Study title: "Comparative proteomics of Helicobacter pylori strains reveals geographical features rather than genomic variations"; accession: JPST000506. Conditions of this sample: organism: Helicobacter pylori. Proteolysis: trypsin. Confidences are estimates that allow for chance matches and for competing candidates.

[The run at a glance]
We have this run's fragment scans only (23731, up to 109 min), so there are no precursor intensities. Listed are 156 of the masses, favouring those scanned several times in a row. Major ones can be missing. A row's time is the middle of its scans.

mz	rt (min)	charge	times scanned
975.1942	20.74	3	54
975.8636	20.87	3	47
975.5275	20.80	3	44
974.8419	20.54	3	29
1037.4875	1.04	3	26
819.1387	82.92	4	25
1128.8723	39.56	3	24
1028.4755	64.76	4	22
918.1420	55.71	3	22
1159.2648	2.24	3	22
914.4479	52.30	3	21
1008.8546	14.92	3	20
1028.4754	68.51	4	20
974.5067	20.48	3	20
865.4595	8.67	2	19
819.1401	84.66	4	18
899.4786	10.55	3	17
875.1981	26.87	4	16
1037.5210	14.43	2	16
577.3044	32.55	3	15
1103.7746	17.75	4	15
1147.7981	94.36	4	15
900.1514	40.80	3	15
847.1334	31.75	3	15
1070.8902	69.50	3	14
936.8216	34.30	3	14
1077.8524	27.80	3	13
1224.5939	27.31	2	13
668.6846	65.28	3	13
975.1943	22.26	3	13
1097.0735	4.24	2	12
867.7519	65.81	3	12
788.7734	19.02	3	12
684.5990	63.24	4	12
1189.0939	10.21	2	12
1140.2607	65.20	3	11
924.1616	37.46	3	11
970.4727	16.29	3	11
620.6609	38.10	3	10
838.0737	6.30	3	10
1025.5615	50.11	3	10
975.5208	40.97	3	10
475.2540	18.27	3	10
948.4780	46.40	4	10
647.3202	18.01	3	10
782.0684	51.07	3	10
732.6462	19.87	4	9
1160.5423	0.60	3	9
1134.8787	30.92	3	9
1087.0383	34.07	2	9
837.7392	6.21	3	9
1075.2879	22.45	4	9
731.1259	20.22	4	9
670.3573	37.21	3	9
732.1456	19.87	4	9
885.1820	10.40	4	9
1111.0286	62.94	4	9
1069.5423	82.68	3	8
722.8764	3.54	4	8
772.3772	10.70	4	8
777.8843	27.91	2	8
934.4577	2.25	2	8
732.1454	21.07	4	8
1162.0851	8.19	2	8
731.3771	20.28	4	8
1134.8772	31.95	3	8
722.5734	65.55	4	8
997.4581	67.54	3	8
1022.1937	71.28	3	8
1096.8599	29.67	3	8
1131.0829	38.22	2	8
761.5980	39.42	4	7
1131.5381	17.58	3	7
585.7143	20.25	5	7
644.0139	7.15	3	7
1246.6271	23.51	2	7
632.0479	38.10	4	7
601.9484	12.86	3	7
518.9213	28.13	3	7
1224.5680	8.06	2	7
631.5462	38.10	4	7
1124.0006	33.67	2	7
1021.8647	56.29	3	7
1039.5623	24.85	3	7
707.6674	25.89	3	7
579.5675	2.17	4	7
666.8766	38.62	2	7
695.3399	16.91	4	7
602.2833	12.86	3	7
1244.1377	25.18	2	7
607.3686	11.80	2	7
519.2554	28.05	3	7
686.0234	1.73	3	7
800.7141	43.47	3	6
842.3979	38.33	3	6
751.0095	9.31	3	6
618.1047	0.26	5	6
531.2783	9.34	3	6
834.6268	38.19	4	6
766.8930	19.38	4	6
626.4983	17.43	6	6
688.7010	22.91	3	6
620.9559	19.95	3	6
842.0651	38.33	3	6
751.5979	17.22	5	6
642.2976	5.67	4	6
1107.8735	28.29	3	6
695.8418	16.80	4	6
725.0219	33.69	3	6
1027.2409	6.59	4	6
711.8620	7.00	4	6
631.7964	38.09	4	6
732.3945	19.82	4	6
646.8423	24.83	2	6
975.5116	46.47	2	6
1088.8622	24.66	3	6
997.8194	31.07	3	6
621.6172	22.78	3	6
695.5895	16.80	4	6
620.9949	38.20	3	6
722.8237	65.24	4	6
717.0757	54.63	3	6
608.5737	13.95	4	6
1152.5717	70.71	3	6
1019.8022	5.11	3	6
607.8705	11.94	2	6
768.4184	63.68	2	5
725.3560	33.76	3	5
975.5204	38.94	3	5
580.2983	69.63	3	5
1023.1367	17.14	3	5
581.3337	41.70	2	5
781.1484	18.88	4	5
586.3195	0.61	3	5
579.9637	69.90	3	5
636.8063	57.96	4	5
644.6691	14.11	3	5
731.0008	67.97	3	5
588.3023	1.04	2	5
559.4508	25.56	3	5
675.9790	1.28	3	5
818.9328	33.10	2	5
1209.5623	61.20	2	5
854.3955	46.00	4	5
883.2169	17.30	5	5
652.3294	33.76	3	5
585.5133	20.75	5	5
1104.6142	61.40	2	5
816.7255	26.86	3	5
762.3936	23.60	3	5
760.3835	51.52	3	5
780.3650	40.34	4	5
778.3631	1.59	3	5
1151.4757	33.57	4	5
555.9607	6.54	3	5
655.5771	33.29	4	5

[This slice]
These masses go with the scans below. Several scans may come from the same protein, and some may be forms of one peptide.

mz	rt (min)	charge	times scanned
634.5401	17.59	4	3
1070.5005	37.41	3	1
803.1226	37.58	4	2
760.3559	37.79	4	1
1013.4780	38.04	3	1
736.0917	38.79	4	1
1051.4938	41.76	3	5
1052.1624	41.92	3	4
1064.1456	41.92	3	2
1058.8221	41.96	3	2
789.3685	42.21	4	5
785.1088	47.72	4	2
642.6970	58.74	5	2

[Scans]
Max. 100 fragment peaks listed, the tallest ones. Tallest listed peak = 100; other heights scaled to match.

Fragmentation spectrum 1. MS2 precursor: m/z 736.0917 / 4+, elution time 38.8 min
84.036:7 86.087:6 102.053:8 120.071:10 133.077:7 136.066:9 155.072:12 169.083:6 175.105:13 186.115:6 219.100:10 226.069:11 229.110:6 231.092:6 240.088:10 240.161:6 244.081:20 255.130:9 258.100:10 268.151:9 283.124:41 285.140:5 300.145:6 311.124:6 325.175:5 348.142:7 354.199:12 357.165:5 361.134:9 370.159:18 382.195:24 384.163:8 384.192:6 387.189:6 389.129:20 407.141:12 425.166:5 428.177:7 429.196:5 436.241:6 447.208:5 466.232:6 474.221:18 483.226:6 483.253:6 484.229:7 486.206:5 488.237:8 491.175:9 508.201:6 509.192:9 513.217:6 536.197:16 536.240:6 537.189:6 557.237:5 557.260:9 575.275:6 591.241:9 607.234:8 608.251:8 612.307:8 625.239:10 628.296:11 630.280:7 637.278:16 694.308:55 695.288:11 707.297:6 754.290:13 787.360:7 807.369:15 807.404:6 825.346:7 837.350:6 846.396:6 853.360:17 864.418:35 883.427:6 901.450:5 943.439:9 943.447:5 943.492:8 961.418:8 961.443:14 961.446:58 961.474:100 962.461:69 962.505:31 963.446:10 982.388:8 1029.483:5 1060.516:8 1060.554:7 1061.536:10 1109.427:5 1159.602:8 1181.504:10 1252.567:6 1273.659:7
Sequence: ENYFAEVEQAAFTPANVVPGIGYSPDR
Certainty: 0.90
Protein: a variant or close relative of Catalase (katA, P77872)
Fragment ions: 102.053 (a1); 229.110 (y4-17^2+); 429.196 (int AEVE); 537.189 (b4-17); 694.308 (y6); 754.290 (b6); 807.404 (y7); 846.396 (y8-18); 853.360 (b7); 864.418 (y8); 943.447 (y9-18); 961.474 (y9); 1060.554 (y10); 1159.602 (y11); 1181.504 (b10); 1252.567 (b11); 1273.659 (y12)

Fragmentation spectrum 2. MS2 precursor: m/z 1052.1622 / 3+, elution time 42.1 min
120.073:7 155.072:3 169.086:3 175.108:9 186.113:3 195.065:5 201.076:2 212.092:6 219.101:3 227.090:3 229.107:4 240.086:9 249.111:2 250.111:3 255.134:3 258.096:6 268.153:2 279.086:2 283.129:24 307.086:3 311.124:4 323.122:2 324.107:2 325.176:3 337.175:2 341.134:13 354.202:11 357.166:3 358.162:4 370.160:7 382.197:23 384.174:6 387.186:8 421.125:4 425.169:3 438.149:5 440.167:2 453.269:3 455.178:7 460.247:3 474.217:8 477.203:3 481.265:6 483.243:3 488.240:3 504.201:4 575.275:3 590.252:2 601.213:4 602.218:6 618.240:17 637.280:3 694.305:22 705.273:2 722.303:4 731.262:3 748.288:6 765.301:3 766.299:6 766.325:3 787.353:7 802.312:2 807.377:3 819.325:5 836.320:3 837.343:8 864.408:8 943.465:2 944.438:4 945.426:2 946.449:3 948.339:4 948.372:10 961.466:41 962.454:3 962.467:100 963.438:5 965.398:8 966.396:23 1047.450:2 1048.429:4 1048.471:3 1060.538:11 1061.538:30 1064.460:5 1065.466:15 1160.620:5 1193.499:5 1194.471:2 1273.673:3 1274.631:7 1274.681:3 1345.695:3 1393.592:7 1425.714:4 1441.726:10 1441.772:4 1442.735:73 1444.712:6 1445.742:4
Sequence: NPENYFAEVEQAAFSPSNVVPGIGYSPDR
Certainty: 0.90
Protein: a variant or close relative of Catalase (katA, P77872)
Fragment ions: 229.107 (y4-17^2+); 455.178 (b4); 590.252 (a5); 601.213 (b5-17); 618.240 (b5); 637.280 (y5); 694.305 (y6); 748.288 (b6-17); 765.301 (b6); 819.325 (b7-17); 864.408 (y8); 943.465 (y9-18); 944.438 (y9-17); 948.372 (b8-17); 961.466 (y9); 965.398 (b8); 1047.450 (b9-17); 1060.538 (y10); 1064.460 (b9); 1193.499 (b10); 1273.673 (y12); 1274.681 (y12 iso1)

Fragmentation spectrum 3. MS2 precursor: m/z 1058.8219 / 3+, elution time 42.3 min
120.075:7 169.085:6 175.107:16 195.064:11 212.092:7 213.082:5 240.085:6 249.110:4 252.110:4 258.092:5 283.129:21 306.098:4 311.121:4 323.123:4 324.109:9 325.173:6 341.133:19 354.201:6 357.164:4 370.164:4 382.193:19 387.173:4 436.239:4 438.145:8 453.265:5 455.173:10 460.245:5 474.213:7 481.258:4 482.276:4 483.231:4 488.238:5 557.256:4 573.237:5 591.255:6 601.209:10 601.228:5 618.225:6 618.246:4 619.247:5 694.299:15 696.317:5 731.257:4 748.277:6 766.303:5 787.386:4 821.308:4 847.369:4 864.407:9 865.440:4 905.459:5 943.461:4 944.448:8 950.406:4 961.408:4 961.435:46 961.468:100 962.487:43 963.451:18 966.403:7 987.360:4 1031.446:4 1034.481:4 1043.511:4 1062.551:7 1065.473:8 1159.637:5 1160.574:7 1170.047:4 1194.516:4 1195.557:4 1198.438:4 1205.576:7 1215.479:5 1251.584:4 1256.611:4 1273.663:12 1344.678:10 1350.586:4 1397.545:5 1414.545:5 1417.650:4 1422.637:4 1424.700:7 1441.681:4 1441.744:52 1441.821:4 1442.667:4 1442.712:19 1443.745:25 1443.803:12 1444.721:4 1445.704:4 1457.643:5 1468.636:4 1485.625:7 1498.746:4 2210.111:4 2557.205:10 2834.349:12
Sequence: NPENYFAEVEQAAFTPANVVPGIGYSPDR and a sodium ion in place of a proton (+21.982 Da), position not fixed by the fragments
Certainty: 0.40
Protein: a variant or close relative of Catalase (katA, P77872), if the peptide is right
Fragment ions: 370.164 (y3-17); 601.228 (b5-17); 618.246 (b5); 694.299 (y6); 748.277 (b6-17); 864.407 (y8); 943.461 (y9-18); 944.448 (y9-17); 961.468 (y9); 1043.511 (y10-17); 1170.047 (y22^2+); 1198.438 (b10-17); 1205.576 (y23^2+); 1215.479 (b10); 1256.611 (y12-17); 1273.663 (y12); 1344.678 (y13); 1397.545 (b12-17); 1417.650 (y26^2+); 1424.700 (y14-17); 1441.744 (y14); 1485.625 (b13); 2210.111 (y21); 2557.205 (y24); 2834.349 (y26)

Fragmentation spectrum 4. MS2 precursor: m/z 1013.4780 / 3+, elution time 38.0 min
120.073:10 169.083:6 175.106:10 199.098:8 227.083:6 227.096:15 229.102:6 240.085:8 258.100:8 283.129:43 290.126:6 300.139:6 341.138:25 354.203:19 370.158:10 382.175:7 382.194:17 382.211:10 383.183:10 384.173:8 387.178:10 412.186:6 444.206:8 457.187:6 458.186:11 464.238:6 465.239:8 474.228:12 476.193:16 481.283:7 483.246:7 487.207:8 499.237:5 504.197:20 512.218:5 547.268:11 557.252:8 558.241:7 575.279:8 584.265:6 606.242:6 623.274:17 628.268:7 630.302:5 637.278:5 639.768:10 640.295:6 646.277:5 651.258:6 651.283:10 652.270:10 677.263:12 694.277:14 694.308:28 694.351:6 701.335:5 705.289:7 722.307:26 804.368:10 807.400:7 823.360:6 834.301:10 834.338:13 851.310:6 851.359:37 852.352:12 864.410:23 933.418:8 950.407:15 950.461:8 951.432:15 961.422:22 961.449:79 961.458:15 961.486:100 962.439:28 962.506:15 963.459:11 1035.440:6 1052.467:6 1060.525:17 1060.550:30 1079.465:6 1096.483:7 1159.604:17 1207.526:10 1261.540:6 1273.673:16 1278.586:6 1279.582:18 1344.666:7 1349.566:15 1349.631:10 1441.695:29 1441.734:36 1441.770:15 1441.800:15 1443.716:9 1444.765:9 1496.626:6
Relative to scan 1, the neutral mass is about 97.07 Da heavier. Recurring here: that scan's y6, y7, y8, y9, y10, y11 and y12. Shifted by that mass: that scan's b6 to 851.359 (b7 here), b10 to 1278.586 (b11 here).
Sequence: PENYFAEVEQAAFTPANVVPGIGYSPDR
Certainty: 0.99
Protein: a variant or close relative of Catalase (katA, P77872)
Fragment ions: 229.102 (y4-17^2+); 382.175 (int YFA); 382.211 (int PANV); 474.228 (y4); 575.279 (int PGIGYS); 651.283 (b5); 694.308 (y6); 705.289 (b6-17); 722.307 (b6); 807.400 (y7); 823.360 (a7); 834.338 (b7-17); 851.359 (b7); 864.410 (y8); 950.407 (b8); 961.486 (y9); 1060.550 (y10); 1079.465 (b9); 1159.604 (y11); 1207.526 (b10); 1261.540 (b11-17); 1273.673 (y12); 1278.586 (b11); 1344.666 (y13); 1441.734 (y14)

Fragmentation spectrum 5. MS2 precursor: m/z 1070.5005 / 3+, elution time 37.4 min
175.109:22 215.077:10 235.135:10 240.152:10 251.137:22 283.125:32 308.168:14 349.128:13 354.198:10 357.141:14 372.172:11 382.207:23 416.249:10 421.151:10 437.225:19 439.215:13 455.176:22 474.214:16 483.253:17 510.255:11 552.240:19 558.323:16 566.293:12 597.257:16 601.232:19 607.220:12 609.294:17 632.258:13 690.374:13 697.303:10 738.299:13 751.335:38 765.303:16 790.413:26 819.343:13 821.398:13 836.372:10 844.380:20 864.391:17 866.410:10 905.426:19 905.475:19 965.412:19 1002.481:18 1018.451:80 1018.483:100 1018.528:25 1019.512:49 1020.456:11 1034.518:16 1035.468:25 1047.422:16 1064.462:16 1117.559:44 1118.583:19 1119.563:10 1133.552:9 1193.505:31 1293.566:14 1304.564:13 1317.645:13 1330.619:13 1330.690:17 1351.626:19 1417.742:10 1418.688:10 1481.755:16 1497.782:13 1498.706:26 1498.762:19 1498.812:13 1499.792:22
Sequence: NPENYFAEVEQAAFTPANVVPGIGYSPD[Carbamidomethyl]R
Certainty: 0.35
Protein: a variant or close relative of Catalase (katA, P77872), if the peptide is right
Fragment ions: 357.141 (int SPD[Carbamidomethyl]); 382.207 (int PANV); 601.232 (b5-17); 751.335 (y6); 819.343 (b7-17); 965.412 (b8); 1018.483 (y9); 1047.422 (b9-17); 1064.462 (b9); 1117.559 (y10); 1193.505 (b10); 1304.564 (b11-17); 1330.690 (y12); 1481.755 (y14-17); 1498.762 (y14)

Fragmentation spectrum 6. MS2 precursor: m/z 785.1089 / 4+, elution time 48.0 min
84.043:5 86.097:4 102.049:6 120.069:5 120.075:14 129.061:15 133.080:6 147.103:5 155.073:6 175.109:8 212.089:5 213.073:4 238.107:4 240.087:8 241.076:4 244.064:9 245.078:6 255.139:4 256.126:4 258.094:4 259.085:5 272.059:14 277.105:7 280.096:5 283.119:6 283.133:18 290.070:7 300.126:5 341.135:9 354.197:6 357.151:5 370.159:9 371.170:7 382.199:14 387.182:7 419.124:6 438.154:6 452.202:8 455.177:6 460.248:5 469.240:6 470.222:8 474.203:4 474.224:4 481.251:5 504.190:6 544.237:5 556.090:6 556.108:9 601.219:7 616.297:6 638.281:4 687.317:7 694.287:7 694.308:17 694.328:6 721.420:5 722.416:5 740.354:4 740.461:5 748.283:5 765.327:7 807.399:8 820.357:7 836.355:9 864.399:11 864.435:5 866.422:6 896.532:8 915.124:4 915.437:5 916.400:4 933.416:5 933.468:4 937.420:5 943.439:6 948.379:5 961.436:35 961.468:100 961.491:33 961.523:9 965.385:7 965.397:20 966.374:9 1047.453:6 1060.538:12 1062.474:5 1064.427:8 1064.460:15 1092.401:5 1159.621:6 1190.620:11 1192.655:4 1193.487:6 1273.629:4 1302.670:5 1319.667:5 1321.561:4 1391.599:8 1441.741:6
Sequence: unassigned

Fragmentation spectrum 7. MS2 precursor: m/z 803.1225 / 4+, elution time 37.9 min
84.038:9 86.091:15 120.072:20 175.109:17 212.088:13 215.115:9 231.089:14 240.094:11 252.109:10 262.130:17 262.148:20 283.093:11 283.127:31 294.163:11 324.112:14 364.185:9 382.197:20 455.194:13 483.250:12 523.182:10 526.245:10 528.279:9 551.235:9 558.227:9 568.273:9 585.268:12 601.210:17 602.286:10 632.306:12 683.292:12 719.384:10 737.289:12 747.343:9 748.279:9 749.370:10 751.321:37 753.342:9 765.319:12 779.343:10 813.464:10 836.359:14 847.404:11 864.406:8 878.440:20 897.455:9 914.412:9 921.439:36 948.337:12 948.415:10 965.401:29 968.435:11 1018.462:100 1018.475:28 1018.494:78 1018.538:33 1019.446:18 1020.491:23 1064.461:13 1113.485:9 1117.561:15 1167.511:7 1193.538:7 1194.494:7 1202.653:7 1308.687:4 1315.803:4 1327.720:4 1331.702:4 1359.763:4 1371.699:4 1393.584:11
Sequence: NPENYFAEVEQAAFTPANVVPGIGYSPD[Carbamidomethyl]R
Certainty: 0.35
Protein: a variant or close relative of Catalase (katA, P77872), if the peptide is right
Fragment ions: 455.194 (b4); 765.319 (b6); 836.359 (b7); 847.404 (y7-17); 864.406 (y7); 921.439 (y8); 965.401 (b8); 1018.494 (y9); 1064.461 (b9); 1117.561 (y10)

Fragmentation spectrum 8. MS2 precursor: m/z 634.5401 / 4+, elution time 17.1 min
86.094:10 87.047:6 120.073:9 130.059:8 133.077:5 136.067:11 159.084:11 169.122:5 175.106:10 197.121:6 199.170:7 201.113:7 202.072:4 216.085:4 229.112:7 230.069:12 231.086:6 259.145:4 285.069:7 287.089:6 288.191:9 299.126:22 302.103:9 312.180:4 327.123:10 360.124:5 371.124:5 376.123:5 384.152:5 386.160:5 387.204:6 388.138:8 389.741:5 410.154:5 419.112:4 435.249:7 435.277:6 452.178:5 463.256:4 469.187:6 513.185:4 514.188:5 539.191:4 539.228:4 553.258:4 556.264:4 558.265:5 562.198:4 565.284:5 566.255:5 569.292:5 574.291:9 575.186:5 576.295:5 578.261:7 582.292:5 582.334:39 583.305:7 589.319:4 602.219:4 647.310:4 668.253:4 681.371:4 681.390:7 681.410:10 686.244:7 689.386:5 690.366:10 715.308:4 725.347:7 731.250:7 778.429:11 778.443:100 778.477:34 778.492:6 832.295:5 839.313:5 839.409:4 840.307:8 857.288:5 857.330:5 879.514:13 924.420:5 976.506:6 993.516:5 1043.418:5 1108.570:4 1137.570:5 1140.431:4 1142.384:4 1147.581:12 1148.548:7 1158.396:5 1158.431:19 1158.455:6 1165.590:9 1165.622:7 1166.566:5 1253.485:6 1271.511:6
Sequence: YYTEEGNWDLVGNN[Deamidated]TPVFFIR
Certainty: 0.55
Close rivals: YYTEEGNWDLVGN[Deamidated]NTPVFFIR, 0.40
The peaks do not settle the modification site.
Protein: Catalase (katA, P77872)
Fragment ions under the best match: 86.094 (imm. L/I); 389.741 (y6^2+); 435.277 (y3); 574.291 (y10-18^2+); 582.334 (y4); 583.305 (y10^2+); 668.253 (b5-18); 681.410 (y5); 689.386 (y12^2+); 839.313 (b7-18); 840.307 (b7-17); 857.330 (b7); 879.514 (y7); 976.506 (y8-18); 1043.418 (b8); 1108.570 (y9); 1140.431 (b9-18); 1147.581 (y10-18); 1158.431 (b9); 1165.590 (y10); 1271.511 (b10)

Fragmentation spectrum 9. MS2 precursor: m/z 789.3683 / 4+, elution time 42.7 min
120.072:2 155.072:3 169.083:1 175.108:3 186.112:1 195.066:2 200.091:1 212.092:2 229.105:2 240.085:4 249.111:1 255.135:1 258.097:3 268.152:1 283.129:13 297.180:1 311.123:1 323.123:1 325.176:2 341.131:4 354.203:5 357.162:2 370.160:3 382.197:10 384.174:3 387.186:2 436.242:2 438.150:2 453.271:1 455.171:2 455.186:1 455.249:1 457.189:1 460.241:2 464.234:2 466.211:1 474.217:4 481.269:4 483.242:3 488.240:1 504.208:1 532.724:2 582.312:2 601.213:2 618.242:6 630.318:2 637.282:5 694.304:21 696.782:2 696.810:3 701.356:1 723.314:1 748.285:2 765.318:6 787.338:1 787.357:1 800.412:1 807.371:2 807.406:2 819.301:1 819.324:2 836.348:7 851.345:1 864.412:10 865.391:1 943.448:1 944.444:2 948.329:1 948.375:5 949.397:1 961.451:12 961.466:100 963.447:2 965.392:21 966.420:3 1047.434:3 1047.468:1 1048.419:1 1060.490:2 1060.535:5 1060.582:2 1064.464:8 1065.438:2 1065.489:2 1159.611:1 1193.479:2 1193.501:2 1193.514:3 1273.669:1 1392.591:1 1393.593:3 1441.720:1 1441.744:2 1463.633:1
Same neutral mass as scan 2, in a different charge state. Recurring here: scan 2's b9, b10, y5, y6, y8, y9, y10 and y12.
Sequence: NPENYFAEVEQAAFSPSNVVPGIGYSPDR
Certainty: 0.99
Protein: a variant or close relative of Catalase (katA, P77872)
Fragment ions: 229.105 (y4-17^2+); 438.150 (b4-17); 455.186 (b4); 504.208 (int PENY); 601.213 (b5-17); 618.242 (b5); 637.282 (y5); 694.304 (y6); 748.285 (b6-17); 765.318 (b6); 807.406 (y7); 819.324 (b7-17); 836.348 (b7); 864.412 (y8); 943.448 (y9-18); 944.444 (y9-17); 948.375 (b8-17); 961.466 (y9); 965.392 (b8); 1047.434 (b9-17); 1060.535 (y10); 1064.464 (b9); 1159.611 (y11); 1193.514 (b10); 1273.669 (y12); 1392.591 (b12); 1463.633 (b13)

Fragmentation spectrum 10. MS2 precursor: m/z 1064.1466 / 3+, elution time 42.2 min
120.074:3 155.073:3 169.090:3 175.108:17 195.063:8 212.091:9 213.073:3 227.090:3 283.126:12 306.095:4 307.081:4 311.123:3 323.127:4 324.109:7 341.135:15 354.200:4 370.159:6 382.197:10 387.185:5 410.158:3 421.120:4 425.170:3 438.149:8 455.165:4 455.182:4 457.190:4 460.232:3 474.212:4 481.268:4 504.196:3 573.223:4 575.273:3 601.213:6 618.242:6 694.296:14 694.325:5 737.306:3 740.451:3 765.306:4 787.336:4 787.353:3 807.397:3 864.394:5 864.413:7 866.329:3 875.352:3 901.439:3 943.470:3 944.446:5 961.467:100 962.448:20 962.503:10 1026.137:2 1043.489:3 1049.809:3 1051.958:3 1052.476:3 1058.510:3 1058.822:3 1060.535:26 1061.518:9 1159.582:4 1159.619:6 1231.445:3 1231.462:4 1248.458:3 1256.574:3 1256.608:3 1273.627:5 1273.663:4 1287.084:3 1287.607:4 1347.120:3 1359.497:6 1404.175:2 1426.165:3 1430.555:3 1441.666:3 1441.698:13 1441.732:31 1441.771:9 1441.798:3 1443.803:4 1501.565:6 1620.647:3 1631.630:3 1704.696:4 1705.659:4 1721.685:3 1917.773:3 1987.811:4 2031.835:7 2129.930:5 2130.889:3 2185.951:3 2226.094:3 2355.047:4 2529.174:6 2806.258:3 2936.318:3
Compared with scan 4, this peptide measures about 152.01 Da heavier. The peaks in common include scan 4's y7, y8, y9, y10, y11, y12 and y14. Moved by the same mass: scan 4's b9 to 1231.462 (b10 here).
Sequence: NPENYFAEVEQAAFTPANVVPGIGYSPDR + a calcium ion in place of two protons (+37.947 Da) (site open)
Certainty: 0.90
Protein: a variant or close relative of Catalase (katA, P77872)
Fragment ions: 323.127 (b3-18); 455.182 (b4); 601.213 (b5-17); 618.242 (b5); 694.325 (y6); 765.306 (b6); 807.397 (y7); 864.413 (y8); 943.470 (y9-18); 944.446 (y9-17); 961.467 (y9); 1026.137 (y28^3+); 1043.489 (y10-17); 1060.535 (y10); 1159.619 (y11); 1231.462 (b10); 1256.608 (y12-17); 1273.663 (y12); 1287.084 (y24^2+); 1359.497 (b11); 1430.555 (b12); 1441.732 (y14); 1501.565 (b13); 1631.630 (b14-17); 1917.773 (b17); 2031.835 (b18); 2130.889 (b19); 2226.094 (y21); 2355.047 (y22)

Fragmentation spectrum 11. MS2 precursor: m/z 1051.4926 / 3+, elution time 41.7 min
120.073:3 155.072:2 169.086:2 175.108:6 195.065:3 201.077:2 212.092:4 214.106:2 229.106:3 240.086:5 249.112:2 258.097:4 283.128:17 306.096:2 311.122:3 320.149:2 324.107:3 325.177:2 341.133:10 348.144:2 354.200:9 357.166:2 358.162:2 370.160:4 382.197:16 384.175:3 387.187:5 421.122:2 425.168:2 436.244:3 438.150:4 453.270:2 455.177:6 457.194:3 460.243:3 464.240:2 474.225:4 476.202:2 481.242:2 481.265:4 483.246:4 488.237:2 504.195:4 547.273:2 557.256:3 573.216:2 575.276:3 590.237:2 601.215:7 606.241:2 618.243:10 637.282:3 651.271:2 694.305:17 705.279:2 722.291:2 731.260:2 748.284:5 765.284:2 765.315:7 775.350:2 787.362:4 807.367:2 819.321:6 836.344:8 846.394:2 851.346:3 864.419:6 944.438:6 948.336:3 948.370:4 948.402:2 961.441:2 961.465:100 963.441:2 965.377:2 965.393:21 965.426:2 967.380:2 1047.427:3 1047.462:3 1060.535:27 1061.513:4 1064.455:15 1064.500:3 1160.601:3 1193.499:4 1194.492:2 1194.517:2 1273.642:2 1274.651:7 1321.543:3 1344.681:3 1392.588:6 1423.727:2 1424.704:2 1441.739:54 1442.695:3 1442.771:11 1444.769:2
Against scan 10, this peptide measures about 37.96 Da lighter. Shared peaks include that scan's b4, b5, b6, y8, y9, y10, y12 and y14. Moved by the same mass: scan 10's b10 to 1193.499, b11 to 1321.543, b12 to 1392.588.
Sequence: NPENYFAEVEQAAFTPANVVPGIGYSPDR
Certainty: 0.99
Protein: a variant or close relative of Catalase (katA, P77872)
Fragment ions: 229.106 (y4-17^2+); 438.150 (b4-17); 455.177 (b4); 457.194 (y4-17); 474.225 (y4); 481.242 (y9^2+); 575.276 (int PGIGYS); 601.215 (b5-17); 618.243 (b5); 637.282 (y5); 651.271 (int PENYF); 694.305 (y6); 748.284 (b6-17); 765.315 (b6); 819.321 (b7-17); 836.344 (b7); 846.394 (y8-18); 864.419 (y8); 944.438 (y9-17); 948.370 (b8-17); 961.465 (y9); 965.393 (b8); 1047.427 (b9-17); 1060.535 (y10); 1064.455 (b9); 1193.499 (b10); 1194.492 (b10 iso1); 1273.642 (y12); 1321.543 (b11); 1344.681 (y13); 1392.588 (b12); 1423.727 (y14-18); 1424.704 (y14-17); 1441.739 (y14)

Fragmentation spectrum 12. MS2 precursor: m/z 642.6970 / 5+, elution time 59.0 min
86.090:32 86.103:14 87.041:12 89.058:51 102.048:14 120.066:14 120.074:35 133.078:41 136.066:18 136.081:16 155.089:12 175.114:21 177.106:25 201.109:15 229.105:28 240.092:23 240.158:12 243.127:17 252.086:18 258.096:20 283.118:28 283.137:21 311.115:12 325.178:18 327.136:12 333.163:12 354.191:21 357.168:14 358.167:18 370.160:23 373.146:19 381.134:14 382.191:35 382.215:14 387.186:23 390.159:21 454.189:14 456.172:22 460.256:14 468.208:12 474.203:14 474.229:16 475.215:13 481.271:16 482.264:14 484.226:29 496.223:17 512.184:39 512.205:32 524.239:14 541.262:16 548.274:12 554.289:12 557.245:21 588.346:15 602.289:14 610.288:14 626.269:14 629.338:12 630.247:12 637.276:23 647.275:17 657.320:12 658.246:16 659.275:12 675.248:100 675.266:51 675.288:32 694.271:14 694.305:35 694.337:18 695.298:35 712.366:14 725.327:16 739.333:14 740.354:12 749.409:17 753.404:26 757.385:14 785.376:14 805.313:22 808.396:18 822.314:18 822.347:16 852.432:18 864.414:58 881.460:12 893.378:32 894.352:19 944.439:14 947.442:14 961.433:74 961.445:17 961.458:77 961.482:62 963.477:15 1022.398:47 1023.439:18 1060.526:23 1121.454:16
Sequence: [Carbamidomethyl]-NPENYFAEVEQAAFTPANVVPGIGYSPDR
Certainty: 0.35
Protein: a variant or close relative of Catalase (katA, P77872), if the peptide is right
Fragment ions: 229.105 (y4-17^2+); 381.134 (b3-17); 474.229 (y4); 512.205 (b4); 637.276 (y5); 647.275 (a5); 658.246 (b5-17); 675.266 (b5); 694.305 (y6); 712.366 (y14-18^2+); 805.313 (b6-17); 822.347 (b6); 864.414 (y8); 893.378 (b7); 944.439 (y9-17); 961.482 (y9); 1022.398 (b8); 1060.526 (y10)

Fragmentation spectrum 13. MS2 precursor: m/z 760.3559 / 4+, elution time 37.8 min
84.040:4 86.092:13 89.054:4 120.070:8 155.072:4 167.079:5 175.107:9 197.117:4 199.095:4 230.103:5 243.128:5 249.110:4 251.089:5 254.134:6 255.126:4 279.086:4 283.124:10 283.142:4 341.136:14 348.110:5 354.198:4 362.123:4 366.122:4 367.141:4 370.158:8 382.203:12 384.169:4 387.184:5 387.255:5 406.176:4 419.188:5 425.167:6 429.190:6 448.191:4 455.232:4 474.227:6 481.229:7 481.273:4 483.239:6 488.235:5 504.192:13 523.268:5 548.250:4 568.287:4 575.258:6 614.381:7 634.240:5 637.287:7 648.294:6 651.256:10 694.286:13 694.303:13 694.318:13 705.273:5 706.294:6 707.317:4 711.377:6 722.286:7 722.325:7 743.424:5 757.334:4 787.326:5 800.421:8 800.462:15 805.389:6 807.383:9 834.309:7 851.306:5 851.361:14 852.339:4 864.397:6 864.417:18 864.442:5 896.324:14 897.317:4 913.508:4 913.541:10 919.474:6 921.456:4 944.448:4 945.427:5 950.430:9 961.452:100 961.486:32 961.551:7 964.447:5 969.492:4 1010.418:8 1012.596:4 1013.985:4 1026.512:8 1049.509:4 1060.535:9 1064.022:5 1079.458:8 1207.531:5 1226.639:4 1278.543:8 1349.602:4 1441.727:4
Same neutral mass as scan 4, at another charge and at about the same time. The peaks in common include that scan's b9, b10, y4, y6, y8, y9, y10 and y14.
Sequence: PENYFAEVEQAAFTPANVVPGIGYSPDR
Certainty: 0.99
Protein: a variant or close relative of Catalase (katA, P77872)
Fragment ions: 283.142 (int PAN); 474.227 (y4); 481.273 (int PANVV); 634.240 (b5-17); 637.287 (y5); 694.318 (y6); 722.325 (b6); 851.361 (b7); 864.417 (y8); 944.448 (y9-17); 950.430 (b8); 961.486 (y9); 1060.535 (y10); 1079.458 (b9); 1207.531 (b10); 1278.543 (b11); 1349.602 (b12); 1441.727 (y14)

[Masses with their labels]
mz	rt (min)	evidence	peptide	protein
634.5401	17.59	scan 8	YYTEEGNWDLVGNN[Deamidated]TPVFFIR (site uncertain)	katA
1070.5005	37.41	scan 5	NPENYFAEVEQAAFTPANVVPGIGYSPD[Carbamidomethyl]R (only a guess)	a variant or close relative of katA, if the peptide is right
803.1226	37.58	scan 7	NPENYFAEVEQAAFTPANVVPGIGYSPD[Carbamidomethyl]R (only a guess)	a variant or close relative of katA, if the peptide is right
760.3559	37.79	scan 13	PENYFAEVEQAAFTPANVVPGIGYSPDR	a variant or close relative of katA
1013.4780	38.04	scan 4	PENYFAEVEQAAFTPANVVPGIGYSPDR	a variant or close relative of katA
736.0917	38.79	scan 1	ENYFAEVEQAAFTPANVVPGIGYSPDR	a variant or close relative of katA
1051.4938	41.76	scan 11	NPENYFAEVEQAAFTPANVVPGIGYSPDR	a variant or close relative of katA
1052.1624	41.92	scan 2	NPENYFAEVEQAAFSPSNVVPGIGYSPDR	a variant or close relative of katA
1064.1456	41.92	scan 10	NPENYFAEVEQAAFTPANVVPGIGYSPDR + a calcium ion in place of two protons (+37.947 Da) (site open)	a variant or close relative of katA
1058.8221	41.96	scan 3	NPENYFAEVEQAAFTPANVVPGIGYSPDR, carrying a sodium ion in place of a proton (+21.982 Da) at an undetermined site (only a guess)	a variant or close relative of katA, if the peptide is right
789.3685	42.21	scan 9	NPENYFAEVEQAAFSPSNVVPGIGYSPDR	a variant or close relative of katA
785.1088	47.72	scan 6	unknown	-
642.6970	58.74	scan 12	[Carbamidomethyl]-NPENYFAEVEQAAFTPANVVPGIGYSPDR (only a guess)	a variant or close relative of katA, if the peptide is right

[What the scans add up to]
- Scans 1, 2, 4, 8, 9, 10, 11 and 13: 5 peptides of Catalase (katA, P77872) or of its close relatives. Scans 3, 5, 7 and 12 may belong here too.